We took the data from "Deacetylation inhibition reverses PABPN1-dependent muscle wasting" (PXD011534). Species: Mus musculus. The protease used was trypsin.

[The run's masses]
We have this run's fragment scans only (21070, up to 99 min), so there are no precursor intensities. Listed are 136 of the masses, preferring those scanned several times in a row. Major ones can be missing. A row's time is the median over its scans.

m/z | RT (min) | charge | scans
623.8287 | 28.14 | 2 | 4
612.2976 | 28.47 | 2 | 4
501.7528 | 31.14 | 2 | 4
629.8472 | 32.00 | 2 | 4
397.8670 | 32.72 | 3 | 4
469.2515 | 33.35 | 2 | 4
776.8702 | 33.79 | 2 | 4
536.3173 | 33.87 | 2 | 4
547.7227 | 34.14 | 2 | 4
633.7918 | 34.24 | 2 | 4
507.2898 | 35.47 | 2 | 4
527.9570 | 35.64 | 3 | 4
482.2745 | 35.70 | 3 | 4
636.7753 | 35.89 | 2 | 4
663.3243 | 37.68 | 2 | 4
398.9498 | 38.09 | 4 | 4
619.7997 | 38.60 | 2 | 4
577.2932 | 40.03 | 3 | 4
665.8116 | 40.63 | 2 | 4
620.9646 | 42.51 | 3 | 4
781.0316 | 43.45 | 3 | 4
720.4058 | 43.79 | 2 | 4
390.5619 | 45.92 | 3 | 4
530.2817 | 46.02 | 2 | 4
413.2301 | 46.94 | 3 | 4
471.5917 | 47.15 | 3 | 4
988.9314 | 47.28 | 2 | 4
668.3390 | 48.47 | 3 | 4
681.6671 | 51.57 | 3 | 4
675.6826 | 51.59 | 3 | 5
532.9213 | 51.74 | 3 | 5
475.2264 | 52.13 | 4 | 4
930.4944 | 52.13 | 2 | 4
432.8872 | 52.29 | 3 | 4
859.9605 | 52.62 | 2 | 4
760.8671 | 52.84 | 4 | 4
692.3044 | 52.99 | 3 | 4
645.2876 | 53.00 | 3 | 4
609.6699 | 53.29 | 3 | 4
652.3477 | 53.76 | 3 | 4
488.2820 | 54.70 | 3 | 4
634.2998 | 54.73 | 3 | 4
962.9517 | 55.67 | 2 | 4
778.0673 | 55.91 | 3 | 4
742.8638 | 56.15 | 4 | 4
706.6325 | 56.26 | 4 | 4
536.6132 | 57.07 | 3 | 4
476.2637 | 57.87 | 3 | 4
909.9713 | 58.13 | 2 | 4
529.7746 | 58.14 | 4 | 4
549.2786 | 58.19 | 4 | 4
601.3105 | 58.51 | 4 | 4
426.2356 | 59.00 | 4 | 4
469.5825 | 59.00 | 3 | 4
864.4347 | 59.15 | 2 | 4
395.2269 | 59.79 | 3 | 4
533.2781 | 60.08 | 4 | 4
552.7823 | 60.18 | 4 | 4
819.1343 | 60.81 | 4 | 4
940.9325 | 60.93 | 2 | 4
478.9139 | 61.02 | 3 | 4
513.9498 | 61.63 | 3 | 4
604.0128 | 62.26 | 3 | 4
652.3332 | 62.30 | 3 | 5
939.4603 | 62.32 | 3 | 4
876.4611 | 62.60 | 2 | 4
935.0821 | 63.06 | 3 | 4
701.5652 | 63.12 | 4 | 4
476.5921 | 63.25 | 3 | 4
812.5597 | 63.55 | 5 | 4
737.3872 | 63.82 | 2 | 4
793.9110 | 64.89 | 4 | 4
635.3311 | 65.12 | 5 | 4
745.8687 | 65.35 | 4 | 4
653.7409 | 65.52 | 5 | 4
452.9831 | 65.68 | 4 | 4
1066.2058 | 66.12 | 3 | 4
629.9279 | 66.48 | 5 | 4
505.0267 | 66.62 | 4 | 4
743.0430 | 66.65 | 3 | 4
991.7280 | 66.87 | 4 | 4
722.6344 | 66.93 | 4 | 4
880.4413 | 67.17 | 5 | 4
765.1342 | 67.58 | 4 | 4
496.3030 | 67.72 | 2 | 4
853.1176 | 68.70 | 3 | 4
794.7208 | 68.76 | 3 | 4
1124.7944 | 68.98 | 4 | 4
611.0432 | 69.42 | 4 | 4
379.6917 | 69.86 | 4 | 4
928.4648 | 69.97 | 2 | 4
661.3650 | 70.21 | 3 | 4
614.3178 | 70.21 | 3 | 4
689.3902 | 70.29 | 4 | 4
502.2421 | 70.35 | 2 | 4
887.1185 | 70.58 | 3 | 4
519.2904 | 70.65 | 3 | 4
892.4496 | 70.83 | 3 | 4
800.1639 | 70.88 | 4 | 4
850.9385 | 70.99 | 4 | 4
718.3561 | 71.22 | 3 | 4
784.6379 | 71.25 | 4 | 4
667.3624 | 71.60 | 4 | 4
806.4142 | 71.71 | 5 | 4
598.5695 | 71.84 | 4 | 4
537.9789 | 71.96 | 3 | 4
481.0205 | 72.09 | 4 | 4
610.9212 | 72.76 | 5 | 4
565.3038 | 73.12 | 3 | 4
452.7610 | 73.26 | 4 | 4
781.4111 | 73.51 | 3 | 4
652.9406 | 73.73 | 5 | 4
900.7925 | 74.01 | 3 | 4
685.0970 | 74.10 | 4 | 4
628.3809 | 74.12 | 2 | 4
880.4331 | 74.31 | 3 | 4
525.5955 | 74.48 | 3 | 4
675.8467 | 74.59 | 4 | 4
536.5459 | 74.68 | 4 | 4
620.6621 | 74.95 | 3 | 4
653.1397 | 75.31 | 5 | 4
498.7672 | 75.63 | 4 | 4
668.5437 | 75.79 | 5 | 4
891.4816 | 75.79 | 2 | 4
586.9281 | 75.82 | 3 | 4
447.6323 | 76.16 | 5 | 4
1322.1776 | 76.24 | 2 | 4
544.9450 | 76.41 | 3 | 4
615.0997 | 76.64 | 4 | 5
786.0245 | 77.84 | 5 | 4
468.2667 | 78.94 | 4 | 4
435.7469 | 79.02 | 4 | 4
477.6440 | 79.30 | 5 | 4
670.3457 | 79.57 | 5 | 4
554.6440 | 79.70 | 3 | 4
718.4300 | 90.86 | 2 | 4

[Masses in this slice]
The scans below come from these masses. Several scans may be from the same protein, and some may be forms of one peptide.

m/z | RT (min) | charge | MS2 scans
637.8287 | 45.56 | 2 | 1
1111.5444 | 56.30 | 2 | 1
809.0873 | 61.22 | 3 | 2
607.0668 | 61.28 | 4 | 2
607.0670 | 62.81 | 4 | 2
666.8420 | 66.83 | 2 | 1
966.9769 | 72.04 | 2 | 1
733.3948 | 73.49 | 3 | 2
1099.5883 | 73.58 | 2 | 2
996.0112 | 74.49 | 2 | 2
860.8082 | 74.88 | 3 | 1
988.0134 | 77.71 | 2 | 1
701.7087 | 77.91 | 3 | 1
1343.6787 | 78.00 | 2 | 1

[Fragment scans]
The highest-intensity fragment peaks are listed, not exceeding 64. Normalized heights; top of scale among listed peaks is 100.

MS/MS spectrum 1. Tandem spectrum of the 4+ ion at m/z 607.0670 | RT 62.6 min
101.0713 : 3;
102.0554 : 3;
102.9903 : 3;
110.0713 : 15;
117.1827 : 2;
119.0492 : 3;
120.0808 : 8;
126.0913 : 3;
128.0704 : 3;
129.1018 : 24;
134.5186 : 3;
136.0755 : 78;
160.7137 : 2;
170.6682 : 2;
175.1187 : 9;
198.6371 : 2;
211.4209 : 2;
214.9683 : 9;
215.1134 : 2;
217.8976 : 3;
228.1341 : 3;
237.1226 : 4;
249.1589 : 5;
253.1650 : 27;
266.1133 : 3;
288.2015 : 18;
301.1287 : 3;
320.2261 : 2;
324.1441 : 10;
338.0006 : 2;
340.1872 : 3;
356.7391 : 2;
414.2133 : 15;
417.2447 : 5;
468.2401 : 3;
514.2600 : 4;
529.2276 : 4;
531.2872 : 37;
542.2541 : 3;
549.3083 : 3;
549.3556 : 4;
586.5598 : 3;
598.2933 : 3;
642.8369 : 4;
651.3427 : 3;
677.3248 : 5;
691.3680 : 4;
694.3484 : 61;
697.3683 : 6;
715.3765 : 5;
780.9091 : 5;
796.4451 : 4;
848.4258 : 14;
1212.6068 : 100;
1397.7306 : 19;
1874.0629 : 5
Peptide call: IYHTSIKPLEQSYK[+42.0106]YNELR isolated at M+1
Probability correct: 0.98
Ion assignments: Q immonium (101.0713), E immonium (102.0554), H immonium (110.0713), K(ac)-NH3 immonium (126.0913), Y immonium (136.0755), y(1) (175.1187), a(2) (249.1589), y(2) (288.2015), int(YH) (301.1287), int(PLE) (340.1872), b(3) (414.2133), y(3) (417.2447), y(7)++ (514.2600), y(4) (531.2872), y(5)-NH3 (677.3248), y(5) (694.3484), b(6)-H2O (697.3683), b(6) (715.3765), b(13)++ (780.9091), b(12) (1397.7306)

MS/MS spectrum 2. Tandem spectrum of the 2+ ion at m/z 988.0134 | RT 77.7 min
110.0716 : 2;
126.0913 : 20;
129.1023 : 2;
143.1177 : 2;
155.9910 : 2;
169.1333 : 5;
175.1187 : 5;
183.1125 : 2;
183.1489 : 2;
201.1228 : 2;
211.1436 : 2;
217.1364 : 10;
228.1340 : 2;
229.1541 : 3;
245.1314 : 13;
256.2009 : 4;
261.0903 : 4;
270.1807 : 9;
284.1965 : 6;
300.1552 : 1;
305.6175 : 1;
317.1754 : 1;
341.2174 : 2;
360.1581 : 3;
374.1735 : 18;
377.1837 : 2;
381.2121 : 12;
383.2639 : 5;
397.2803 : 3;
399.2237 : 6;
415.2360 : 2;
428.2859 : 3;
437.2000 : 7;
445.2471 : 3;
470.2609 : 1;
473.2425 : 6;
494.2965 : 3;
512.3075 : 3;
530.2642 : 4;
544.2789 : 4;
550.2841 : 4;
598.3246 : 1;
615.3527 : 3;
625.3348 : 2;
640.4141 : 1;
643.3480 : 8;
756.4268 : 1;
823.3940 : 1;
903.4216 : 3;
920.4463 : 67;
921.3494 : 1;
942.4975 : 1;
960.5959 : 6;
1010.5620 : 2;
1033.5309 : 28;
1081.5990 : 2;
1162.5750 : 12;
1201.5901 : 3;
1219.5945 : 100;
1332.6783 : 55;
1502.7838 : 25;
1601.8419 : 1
Peptide call: LMEVK[+42.0106]LGELPSWIMMR
Probability correct: 0.99
Ion assignments: K(ac)-NH3 immonium (126.0913), K(ac) immonium (143.1177), y(1) (175.1187), int(LP-CO) (183.1489), int(LP) (211.1436), a(2) (217.1364), b(2) (245.1314), int(K[+42.0106]L-CO) (256.2009), int(ME) (261.0903), int(VK[+42.0106]) (270.1807), int(K[+42.0106]L) (284.1965), int(LGE) (300.1552), int(K[+42.0106]LG) (341.2174), int(MEV) (360.1581), b(3) (374.1735), int(EVK[+42.0106]-H2O) (381.2121), int(VK[+42.0106]L) (383.2639), int(EVK[+42.0106]) (399.2237), y(3) (437.2000), a(4) (445.2471), int(K[+42.0106]LGE) (470.2609), b(4) (473.2425), int(EVK[+42.0106]L) (512.3075), int(MEVK[+42.0106]) (530.2642), y(4) (550.2841), a(5) (615.3527), b(5)-H2O (625.3348), b(5) (643.3480), b(6) (756.4268), y(6) (823.3940), y(7)-NH3 (903.4216), y(7) (920.4463), b(8) (942.4975), y(8) (1033.5309), y(9) (1162.5750), y(10)-H2O (1201.5901), y(10) (1219.5945), y(11) (1332.6783), y(12) (1502.7838), y(13) (1601.8419)

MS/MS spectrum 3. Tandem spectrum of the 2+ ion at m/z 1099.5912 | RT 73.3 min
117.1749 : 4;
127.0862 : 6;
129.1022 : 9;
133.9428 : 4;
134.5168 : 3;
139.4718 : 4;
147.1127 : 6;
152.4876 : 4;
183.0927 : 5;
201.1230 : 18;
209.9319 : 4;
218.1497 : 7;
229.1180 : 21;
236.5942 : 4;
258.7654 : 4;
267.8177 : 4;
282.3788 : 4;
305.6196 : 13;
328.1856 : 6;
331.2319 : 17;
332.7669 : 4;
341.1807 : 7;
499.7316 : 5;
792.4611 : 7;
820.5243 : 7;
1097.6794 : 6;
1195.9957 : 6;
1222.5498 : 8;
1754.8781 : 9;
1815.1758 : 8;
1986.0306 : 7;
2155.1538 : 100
Peptide call: DIVEDPDK[+42.0106]FYIFKTILAK isolated at M+1
Probability correct: 0.75
Could also be: DIVEDPDKFYIFK[+42.0106]TILAK isolated at M+1 (prob. 0.15)
Ion assignments for the leading candidate: y(1)-H2O (129.1022), y(1) (147.1127), a(2) (201.1230), y(2) (218.1497), b(2) (229.1180), b(3) (328.1856), y(3) (331.2319), y(7) (820.5243)

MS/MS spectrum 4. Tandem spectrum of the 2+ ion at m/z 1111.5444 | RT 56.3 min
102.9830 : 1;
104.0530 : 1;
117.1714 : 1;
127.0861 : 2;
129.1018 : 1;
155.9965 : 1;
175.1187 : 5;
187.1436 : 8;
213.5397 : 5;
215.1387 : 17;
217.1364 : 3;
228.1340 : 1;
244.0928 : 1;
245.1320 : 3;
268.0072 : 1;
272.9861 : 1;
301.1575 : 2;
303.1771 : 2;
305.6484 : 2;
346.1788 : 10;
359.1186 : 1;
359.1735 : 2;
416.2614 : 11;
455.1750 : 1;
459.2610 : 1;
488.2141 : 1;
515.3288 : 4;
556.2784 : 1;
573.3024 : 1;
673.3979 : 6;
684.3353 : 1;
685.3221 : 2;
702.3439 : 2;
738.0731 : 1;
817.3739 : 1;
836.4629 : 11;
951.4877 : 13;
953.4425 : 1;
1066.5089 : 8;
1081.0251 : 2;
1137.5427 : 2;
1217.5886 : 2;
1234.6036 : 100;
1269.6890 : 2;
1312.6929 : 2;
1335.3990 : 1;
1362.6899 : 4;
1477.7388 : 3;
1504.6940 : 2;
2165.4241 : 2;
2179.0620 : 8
Peptide call: TLMLNEDK[+42.0106]PADDYSAVLQR isolated at M+1
Probability correct: 0.99
Ion assignments: M immonium (104.0530), y(1) (175.1187), a(2) (187.1436), b(2) (215.1387), int(LM-CO) (217.1364), int(LN) (228.1340), int(NE) (244.0928), int(LM) (245.1320), y(2) (303.1771), b(3) (346.1788), int(NED) (359.1186), int(MLN) (359.1735), y(3) (416.2614), b(4) (459.2610), int(MLNE) (488.2141), y(4) (515.3288), b(5)-NH3 (556.2784), b(5) (573.3024), y(6) (673.3979), b(6)-H2O (684.3353), b(6)-NH3 (685.3221), b(6) (702.3439), b(7) (817.3739), y(7) (836.4629), y(8) (951.4877), y(9) (1066.5089), y(10) (1137.5427), y(11) (1234.6036)

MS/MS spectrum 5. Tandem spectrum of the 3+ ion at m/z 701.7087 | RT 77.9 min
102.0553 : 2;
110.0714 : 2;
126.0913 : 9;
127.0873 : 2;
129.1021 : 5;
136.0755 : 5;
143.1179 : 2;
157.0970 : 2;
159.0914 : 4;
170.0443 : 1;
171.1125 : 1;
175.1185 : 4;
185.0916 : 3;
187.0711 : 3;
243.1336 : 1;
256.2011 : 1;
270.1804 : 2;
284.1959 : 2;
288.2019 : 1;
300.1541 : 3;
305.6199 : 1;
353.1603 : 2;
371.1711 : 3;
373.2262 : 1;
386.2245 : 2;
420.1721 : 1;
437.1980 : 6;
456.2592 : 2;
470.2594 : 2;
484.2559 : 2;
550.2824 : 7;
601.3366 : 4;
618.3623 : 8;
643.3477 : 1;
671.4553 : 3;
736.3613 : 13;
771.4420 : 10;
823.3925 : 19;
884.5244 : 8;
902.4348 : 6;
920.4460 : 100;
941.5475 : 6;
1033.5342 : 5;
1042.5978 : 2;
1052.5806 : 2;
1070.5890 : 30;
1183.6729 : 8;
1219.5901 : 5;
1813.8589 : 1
Relative to scan 2, this peptide measures about 128.09 Da heavier. Recurring here: scan 2's y(1), y(3), y(4), y(6), y(7), y(8) and y(10). Shifted by that mass: scan 2's b(2) to 373.2262 (b(3) here), b(4) to 601.3366 (b(5) here), b(5) to 771.4420 (b(6) here), b(6) to 884.5244 (b(7) here), b(8) to 1070.5890 (b(9) here).
Peptide call: KLMEVK[+42.0106]LGELPSWIMMR
Probability correct: 0.99
Ion assignments: E immonium (102.0553), K(ac)-NH3 immonium (126.0913), K(ac) immonium (143.1179), int(PS-CO) (157.0970), W immonium (159.0914), int(LG) (171.1125), y(1) (175.1185), int(PS) (185.0916), int(GE) (187.0711), int(EL) (243.1336), int(K[+42.0106]L-CO) (256.2011), int(VK[+42.0106]) (270.1804), int(K[+42.0106]L) (284.1959), int(LGE) (300.1541), int(PSW-H2O) (353.1603), int(PSW) (371.1711), b(3) (373.2262), b(6)++ (386.2245), y(3)-NH3 (420.1721), y(3) (437.1980), int(K[+42.0106]LGE) (470.2594), b(4)-H2O (484.2559), y(4) (550.2824), b(5) (601.3366), y(5) (736.3613), b(6) (771.4420), y(6) (823.3925), b(7) (884.5244), y(7)-H2O (902.4348), y(7) (920.4460), b(8) (941.5475), y(8) (1033.5342), a(9) (1042.5978), b(9)-H2O (1052.5806), b(9) (1070.5890), b(10) (1183.6729), y(10) (1219.5901)

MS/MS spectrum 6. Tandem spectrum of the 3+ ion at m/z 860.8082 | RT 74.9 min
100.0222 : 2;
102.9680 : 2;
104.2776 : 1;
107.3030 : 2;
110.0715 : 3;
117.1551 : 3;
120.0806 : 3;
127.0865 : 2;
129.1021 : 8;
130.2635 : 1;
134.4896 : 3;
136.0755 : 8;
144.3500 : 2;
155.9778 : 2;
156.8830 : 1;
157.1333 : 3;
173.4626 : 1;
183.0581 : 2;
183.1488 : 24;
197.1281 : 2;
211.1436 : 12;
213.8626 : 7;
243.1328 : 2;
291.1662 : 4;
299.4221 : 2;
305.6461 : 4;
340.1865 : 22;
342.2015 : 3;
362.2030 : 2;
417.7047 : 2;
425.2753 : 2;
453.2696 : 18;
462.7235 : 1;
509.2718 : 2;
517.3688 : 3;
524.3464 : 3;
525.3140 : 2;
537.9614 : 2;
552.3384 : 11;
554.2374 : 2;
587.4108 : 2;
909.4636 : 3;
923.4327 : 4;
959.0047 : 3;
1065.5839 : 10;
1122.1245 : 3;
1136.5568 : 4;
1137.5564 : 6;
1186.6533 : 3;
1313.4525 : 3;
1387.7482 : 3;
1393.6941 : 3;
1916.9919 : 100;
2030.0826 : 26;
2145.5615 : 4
Peptide call: unknown

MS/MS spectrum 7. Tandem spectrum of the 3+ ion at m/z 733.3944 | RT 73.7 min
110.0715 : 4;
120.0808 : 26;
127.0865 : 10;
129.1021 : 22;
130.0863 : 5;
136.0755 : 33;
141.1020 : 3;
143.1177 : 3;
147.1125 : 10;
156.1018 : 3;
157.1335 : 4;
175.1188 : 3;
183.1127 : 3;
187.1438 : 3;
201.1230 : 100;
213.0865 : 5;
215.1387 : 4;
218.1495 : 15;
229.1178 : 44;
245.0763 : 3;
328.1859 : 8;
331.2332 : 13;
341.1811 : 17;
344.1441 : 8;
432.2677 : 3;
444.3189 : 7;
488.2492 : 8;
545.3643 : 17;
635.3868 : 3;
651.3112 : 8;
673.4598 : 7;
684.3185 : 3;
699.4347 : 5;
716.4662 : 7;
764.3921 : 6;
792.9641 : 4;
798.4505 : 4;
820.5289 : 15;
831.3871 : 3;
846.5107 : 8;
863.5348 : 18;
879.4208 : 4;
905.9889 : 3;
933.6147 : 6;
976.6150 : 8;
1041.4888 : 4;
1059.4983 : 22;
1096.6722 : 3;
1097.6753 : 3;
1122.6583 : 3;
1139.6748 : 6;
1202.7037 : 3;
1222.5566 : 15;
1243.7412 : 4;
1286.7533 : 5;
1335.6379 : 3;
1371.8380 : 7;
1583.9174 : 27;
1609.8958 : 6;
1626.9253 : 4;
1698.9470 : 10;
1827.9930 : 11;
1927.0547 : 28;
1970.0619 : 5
Peptide call: DIVEDPDKFYIFK[+43.0058]TILAK
Probability correct: 0.90
Ion assignments: F immonium (120.0808), y(1)-H2O (129.1021), y(1)-NH3 (130.0863), Y immonium (136.0755), y(1) (147.1125), int(TI-CO) (187.1438), a(2) (201.1230), int(DP) (213.0865), int(TI) (215.1387), y(2) (218.1495), b(2) (229.1178), int(ED) (245.0763), b(3) (328.1859), y(3) (331.2332), int(PDK) (341.1811), int(VED) (344.1441), y(7)++ (432.2677), y(4) (444.3189), int(PDKF) (488.2492), y(5) (545.3643), int(PDKFY) (651.3112), y(6)-NH3 (699.4347), y(6) (716.4662), int(PDKFYI) (764.3921), y(7)-NH3 (846.5107), y(7) (863.5348), y(8) (976.6150), b(9)-H2O (1041.4888), b(9) (1059.4983), y(9)-NH3 (1122.6583), y(9) (1139.6748), b(10) (1222.5566), y(10) (1286.7533), b(11) (1335.6379), y(13)-NH3 (1609.8958), y(13) (1626.9253), y(16) (1970.0619)

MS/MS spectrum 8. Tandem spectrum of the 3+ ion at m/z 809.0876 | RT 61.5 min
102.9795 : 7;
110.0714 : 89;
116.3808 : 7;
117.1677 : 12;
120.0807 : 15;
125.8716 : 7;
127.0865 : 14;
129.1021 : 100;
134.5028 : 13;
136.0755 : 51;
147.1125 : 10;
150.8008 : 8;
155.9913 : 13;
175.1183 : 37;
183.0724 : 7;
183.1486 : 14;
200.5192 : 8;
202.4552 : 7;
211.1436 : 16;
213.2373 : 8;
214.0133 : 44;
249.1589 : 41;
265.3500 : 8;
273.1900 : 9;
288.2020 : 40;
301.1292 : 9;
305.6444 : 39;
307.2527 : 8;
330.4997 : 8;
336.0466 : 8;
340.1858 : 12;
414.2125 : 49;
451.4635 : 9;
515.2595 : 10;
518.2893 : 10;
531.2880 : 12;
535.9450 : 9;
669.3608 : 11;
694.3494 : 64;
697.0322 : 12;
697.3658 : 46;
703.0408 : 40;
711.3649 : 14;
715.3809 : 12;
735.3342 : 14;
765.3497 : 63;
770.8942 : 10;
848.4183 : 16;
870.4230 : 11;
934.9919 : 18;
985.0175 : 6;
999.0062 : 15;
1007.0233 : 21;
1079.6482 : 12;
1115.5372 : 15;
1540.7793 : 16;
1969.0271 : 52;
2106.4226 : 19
Peptide call: IYHTSIKPLEQSYK[+42.0106]YNELR isolated at M+1
Probability correct: 0.80
Could also be: IYHTSIK[+42.0106]PLEQSYKYNELR isolated at M+1 (prob. 0.10); anything else (prob. 0.10)
Ion assignments for the leading candidate: H immonium (110.0714), Y immonium (136.0755), y(1) (175.1183), a(2) (249.1589), y(2) (288.2020), int(PLE) (340.1858), b(3) (414.2125), b(4) (515.2595), y(4) (531.2880), y(5) (694.3494), b(6)-H2O (697.3658), b(6) (715.3809)

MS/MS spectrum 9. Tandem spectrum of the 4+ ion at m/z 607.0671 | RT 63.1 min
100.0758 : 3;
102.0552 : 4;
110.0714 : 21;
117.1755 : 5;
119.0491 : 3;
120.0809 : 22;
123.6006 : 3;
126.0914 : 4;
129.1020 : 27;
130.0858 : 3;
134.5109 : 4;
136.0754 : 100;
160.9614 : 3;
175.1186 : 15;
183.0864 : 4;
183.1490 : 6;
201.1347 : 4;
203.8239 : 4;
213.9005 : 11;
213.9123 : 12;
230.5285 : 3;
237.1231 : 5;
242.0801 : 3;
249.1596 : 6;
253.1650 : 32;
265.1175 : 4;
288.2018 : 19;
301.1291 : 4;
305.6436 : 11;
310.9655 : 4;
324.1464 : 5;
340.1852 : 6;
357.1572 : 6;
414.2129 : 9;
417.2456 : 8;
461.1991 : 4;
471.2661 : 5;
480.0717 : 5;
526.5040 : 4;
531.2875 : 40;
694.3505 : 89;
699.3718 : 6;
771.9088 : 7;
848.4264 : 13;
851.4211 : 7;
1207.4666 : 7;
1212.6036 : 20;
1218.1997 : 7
Peptide call: IYHTSIKPLEQSYK[+42.0106]YNELR isolated at M+1
Probability correct: 0.90
Ion assignments: E immonium (102.0552), H immonium (110.0714), K(ac)-NH3 immonium (126.0914), Y immonium (136.0754), y(1) (175.1186), a(2) (249.1596), y(2) (288.2018), int(YH) (301.1291), int(PLE) (340.1852), b(3) (414.2129), y(3) (417.2456), y(4) (531.2875), y(5) (694.3505), b(12)++ (699.3718)

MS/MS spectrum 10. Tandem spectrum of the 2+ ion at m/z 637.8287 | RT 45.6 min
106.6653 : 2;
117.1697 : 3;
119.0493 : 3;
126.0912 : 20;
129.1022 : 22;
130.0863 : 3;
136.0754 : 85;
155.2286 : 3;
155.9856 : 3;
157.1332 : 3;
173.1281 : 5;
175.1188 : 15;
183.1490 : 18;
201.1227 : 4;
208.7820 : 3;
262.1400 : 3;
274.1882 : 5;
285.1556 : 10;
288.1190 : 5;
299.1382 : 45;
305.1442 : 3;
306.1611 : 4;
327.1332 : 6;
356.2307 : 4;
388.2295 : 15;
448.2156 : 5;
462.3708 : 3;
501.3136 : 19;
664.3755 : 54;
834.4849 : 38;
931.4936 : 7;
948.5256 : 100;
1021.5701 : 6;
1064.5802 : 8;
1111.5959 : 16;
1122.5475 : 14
Peptide call: YYNK[+42.0106]YINVR
Probability correct: 0.99
Ion assignments: K(ac)-NH3 immonium (126.0912), Y immonium (136.0754), y(1) (175.1188), y(2) (274.1882), int(NK[+42.0106]) (285.1556), a(2) (299.1382), b(2) (327.1332), y(3) (388.2295), int(YNK[+42.0106]) (448.2156), y(4) (501.3136), y(5) (664.3755), y(6) (834.4849), y(7)-NH3 (931.4936), y(7) (948.5256), y(8) (1111.5959)

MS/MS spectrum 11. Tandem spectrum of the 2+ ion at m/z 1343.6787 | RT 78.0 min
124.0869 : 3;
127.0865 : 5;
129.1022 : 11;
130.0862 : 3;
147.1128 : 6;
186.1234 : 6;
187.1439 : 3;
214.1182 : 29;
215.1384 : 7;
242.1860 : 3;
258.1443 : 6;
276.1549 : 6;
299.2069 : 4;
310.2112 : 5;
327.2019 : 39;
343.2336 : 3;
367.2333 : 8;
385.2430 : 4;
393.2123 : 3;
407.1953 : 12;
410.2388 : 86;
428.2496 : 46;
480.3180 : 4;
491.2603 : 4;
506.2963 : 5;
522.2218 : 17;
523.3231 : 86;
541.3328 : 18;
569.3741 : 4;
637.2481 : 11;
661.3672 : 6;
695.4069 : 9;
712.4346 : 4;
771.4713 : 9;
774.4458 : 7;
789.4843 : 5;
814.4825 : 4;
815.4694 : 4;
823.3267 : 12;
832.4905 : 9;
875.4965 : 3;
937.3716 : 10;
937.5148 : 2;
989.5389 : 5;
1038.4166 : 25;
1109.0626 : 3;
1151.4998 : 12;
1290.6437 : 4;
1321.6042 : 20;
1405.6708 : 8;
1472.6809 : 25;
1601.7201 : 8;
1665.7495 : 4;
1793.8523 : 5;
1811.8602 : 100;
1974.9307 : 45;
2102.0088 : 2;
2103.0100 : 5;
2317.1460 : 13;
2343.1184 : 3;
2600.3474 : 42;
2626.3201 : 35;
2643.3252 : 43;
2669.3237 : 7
Peptide call: KGSISGISMVLAAYVVFSYC[+57.0215]ISYK[+42.0106] isolated at M+1
Probability correct: 0.30
Could also be: VSNGILKAIQTELNMNPPDC[+57.0215]KTDK (prob. 0.05); anything else (prob. 0.65)
Ion assignments for the leading candidate: b(2) (186.1234), b(22)-NH3 (2317.1460)

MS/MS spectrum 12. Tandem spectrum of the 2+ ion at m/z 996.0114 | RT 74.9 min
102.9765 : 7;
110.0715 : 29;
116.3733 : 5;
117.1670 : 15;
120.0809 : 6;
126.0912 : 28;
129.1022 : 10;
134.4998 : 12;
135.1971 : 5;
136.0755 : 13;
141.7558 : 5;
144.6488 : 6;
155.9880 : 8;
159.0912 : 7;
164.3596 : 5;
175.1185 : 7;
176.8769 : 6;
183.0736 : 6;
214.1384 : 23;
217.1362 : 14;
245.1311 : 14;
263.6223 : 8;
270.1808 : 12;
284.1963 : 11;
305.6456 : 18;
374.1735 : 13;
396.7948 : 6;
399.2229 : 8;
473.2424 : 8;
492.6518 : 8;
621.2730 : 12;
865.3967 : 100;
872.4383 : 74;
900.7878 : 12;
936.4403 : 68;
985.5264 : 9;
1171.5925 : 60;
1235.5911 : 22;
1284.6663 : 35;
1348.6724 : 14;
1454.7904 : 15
Peptide call: LMEVK[+42.0106]LGELPSWIM[+15.9949]MR
Probability correct: 0.50
Could also be: LMEVK[+42.0106]LGELPSWIMM[+15.9949]R (prob. 0.40)
Ion assignments for the leading candidate: K(ac)-NH3 immonium (126.0912), W immonium (159.0912), y(1) (175.1185), a(2) (217.1362), b(2) (245.1311), b(3) (374.1735), int(EVK[+42.0106]) (399.2229), b(4) (473.2424), y(7)-CH4SO (872.4383), y(7) (936.4403), y(8)-CH4SO (985.5264), y(10)-CH4SO (1171.5925), y(10) (1235.5911), y(11)-CH4SO (1284.6663), y(11) (1348.6724)

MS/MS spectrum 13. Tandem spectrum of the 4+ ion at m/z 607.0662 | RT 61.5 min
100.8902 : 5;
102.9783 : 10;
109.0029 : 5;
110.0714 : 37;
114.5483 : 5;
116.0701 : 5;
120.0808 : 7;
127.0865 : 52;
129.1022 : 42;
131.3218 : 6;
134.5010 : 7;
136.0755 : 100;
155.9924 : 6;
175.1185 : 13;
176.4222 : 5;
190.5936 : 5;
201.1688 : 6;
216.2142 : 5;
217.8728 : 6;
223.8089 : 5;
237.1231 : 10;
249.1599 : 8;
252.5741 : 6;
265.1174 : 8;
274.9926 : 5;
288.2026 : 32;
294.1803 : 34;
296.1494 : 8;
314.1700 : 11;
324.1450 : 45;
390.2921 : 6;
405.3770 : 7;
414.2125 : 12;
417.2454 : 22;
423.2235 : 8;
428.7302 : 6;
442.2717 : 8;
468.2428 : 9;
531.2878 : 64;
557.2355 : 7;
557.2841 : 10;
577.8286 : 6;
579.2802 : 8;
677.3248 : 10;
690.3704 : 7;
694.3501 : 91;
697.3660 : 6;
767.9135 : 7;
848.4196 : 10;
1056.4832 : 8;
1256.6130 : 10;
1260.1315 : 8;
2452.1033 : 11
Peptide call: IYHTSIKPLEQSYK[+42.0106]YNELR isolated at M+1
Probability correct: 0.80
Could also be: IYHTSIK[+42.0106]PLEQSYKYNELR isolated at M+1 (prob. 0.10)
Ion assignments for the leading candidate: H immonium (110.0714), Y immonium (136.0755), y(1) (175.1185), a(2) (249.1599), y(2) (288.2026), b(3) (414.2125), y(3) (417.2454), int(PLEQ) (468.2428), y(4) (531.2878), y(5)-NH3 (677.3248), b(12)-H2O++ (690.3704), y(5) (694.3501), b(6)-H2O (697.3660)

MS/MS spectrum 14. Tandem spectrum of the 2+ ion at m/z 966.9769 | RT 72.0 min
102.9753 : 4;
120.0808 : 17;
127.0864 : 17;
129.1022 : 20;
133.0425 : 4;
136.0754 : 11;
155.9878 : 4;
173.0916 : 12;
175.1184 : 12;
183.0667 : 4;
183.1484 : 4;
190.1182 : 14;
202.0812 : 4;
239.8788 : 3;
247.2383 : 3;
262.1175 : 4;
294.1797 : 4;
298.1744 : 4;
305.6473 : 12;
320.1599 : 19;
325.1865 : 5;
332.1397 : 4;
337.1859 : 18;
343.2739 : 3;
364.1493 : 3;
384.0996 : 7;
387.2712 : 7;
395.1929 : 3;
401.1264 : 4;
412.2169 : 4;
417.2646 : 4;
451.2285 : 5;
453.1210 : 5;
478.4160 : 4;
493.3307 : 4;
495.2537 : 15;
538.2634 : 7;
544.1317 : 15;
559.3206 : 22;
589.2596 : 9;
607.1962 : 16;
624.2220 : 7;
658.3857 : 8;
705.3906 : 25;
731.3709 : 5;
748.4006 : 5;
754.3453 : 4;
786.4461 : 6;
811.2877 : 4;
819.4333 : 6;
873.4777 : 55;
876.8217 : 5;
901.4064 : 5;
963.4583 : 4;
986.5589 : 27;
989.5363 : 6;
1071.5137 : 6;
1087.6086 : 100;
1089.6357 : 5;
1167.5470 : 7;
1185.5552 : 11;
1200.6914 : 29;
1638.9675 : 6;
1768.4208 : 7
Peptide call: EAYKDFFGINPISNFK[+42.0106] isolated at M+1
Probability correct: 0.55
Could also be: EAYK[+42.0106]DFFGINPISNFK isolated at M+1 (prob. 0.25); anything else (prob. 0.20)
Ion assignments for the leading candidate: F immonium (120.0808), Y immonium (136.0754), a(2) (173.0916), b(3) (364.1493), b(5)-H2O (589.2596), b(6) (754.3453), b(7) (901.4064), b(9) (1071.5137), b(10)-H2O (1167.5470), b(10) (1185.5552)

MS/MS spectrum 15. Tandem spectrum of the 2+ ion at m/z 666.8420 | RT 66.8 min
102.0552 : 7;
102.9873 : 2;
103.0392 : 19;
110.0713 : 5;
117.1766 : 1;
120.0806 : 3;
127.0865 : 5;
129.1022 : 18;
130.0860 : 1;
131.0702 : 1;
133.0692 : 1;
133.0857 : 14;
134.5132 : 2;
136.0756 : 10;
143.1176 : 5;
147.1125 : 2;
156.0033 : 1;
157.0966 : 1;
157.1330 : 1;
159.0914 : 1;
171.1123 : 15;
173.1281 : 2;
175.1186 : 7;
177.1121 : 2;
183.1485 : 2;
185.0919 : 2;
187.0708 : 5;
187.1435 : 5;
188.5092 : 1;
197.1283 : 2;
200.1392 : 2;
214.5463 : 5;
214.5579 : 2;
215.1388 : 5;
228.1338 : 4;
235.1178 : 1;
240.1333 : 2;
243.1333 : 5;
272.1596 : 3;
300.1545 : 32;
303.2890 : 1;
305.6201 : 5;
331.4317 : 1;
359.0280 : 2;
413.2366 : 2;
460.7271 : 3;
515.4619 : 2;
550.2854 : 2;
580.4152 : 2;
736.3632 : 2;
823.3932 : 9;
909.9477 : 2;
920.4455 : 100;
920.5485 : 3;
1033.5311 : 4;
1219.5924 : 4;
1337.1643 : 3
Relative to scan 2, this peptide measures about 642.34 Da lighter. Shared peaks include that scan's y(1), y(4), y(6), y(7), y(8) and y(10). Shifted by that mass: scan 2's b(8) to 300.1545 (b(3) here).
Peptide call: LGELPSWIMMR
Probability correct: 0.99
Ion assignments: E immonium (102.0552), a(2) (143.1176), int(PS-CO) (157.0966), W immonium (159.0914), b(2) (171.1123), y(1) (175.1186), int(PS) (185.0919), int(GE) (187.0708), int(EL-CO) (215.1388), int(EL) (243.1333), a(3) (272.1596), b(3) (300.1545), b(4) (413.2366), y(7)++ (460.7271), y(4) (550.2854), y(5) (736.3632), y(6) (823.3932), y(7) (920.4455), y(8) (1033.5311), y(10) (1219.5924)

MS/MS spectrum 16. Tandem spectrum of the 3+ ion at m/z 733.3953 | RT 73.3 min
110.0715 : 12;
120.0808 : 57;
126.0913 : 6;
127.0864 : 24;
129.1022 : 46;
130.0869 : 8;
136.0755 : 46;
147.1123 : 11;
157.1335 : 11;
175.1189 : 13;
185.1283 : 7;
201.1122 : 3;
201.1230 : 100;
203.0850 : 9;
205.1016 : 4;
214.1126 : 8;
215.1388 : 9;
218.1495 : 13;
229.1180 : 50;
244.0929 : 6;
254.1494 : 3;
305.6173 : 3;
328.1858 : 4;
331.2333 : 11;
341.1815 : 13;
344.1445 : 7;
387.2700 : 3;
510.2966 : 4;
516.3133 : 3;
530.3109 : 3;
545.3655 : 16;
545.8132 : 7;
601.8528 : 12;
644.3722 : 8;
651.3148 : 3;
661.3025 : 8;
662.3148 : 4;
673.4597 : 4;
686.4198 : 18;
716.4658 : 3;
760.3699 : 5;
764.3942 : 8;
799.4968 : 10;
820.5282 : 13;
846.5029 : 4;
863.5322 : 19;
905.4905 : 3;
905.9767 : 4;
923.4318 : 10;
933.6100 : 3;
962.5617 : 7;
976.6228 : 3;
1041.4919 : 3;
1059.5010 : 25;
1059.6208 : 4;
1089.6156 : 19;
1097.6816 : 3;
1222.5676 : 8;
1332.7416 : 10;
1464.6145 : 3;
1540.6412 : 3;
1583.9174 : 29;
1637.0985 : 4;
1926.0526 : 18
The same precursor as scan 7 and at about the same time. Shared peaks include scan 7's b(10), y(1), y(2), y(3), y(5), y(6), y(7) and y(8).
Peptide call: DIVEDPDKFYIFK[+43.0058]TILAK
Probability correct: 0.90
Ion assignments: F immonium (120.0808), y(1)-H2O (129.1022), y(1)-NH3 (130.0869), Y immonium (136.0755), y(1) (147.1123), int(LA-CO) (157.1335), int(LA) (185.1283), a(2) (201.1230), int(TI) (215.1388), y(2) (218.1495), b(2) (229.1180), b(3) (328.1858), y(3) (331.2333), int(PDK) (341.1815), int(VED) (344.1445), y(5) (545.3655), int(PDKFY) (651.3148), y(6) (716.4658), int(PDKFYI) (764.3942), y(7)-NH3 (846.5029), y(7) (863.5322), y(8) (976.6228), b(9)-H2O (1041.4919), b(9) (1059.5010), b(10) (1222.5676)

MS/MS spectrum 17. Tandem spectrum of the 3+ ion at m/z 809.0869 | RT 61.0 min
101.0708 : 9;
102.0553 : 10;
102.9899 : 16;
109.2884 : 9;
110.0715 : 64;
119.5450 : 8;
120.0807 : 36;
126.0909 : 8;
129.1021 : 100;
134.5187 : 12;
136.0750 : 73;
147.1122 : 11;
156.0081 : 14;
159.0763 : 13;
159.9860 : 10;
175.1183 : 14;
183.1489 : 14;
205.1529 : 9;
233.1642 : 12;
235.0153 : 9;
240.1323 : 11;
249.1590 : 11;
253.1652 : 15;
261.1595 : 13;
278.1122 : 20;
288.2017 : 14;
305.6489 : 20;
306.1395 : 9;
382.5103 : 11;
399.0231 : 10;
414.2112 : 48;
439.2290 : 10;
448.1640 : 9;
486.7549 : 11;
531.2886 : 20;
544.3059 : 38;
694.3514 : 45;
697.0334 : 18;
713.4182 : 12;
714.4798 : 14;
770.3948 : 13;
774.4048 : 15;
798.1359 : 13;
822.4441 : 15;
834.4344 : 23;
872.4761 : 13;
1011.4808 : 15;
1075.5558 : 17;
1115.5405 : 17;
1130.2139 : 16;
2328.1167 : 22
Peptide call: IYHTSIK[+42.0106]PLEQSYKYNELR isolated at M+1
Probability correct: 0.90
Ion assignments: Q immonium (101.0708), E immonium (102.0553), H immonium (110.0715), K(ac)-NH3 immonium (126.0909), Y immonium (136.0750), y(1) (175.1183), a(2) (249.1590), y(2) (288.2017), b(3) (414.2112), int(HTSI) (439.2290), y(4) (531.2886), y(5) (694.3514), y(12)++ (770.3948), y(6) (822.4441)

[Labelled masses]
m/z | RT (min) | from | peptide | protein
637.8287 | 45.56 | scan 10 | YYNK[+42.0106]YINVR | Atp5mf
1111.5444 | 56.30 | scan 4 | TLMLNEDK[+42.0106]PADDYSAVLQR isolated at M+1 | Srl
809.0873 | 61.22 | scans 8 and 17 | IYHTSIK[+42.0106]PLEQSYKYNELR isolated at M+1 | Srl
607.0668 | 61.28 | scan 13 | IYHTSIKPLEQSYK[+42.0106]YNELR isolated at M+1 (site uncertain) | Srl
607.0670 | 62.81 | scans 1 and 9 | IYHTSIKPLEQSYK[+42.0106]YNELR isolated at M+1 | Srl
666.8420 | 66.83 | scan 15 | LGELPSWIMMR | Atp5mf
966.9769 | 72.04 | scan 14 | EAYKDFFGINPISNFK[+42.0106] isolated at M+1 (uncertain) | Srl, if the peptide is right
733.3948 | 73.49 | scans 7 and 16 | DIVEDPDKFYIFK[+43.0058]TILAK | Srl
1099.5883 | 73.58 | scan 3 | DIVEDPDK[+42.0106]FYIFKTILAK isolated at M+1 (site uncertain) | Srl
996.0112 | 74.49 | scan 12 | LMEVK[+42.0106]LGELPSWIM[+15.9949]MR (site uncertain) | Atp5mf
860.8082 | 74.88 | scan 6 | unknown | -
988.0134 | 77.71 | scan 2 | LMEVK[+42.0106]LGELPSWIMMR | Atp5mf
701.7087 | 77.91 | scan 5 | KLMEVK[+42.0106]LGELPSWIMMR | Atp5mf
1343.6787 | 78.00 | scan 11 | KGSISGISMVLAAYVVFSYC[+57.0215]ISYK[+42.0106] isolated at M+1 (only a guess) | Atp5mf, if the peptide is right

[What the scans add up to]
- Scans 1, 3, 4, 7, 8, 9, 13, 16 and 17: 3 peptides of Sarcalumenin (Srl, Q7TQ48). These scans cover residues 40-58, 62-80 and 369-386 of its 472 residues. Scan 14 may belong here too.
- Scans 2, 5, 10, 12 and 15: 4 peptides of ATP synthase F(0) complex subunit f, mitochondrial (Atp5mf, P56135). These scans cover residues 11-27 and 45-53 of its 88 residues. Scan 11 may belong here too.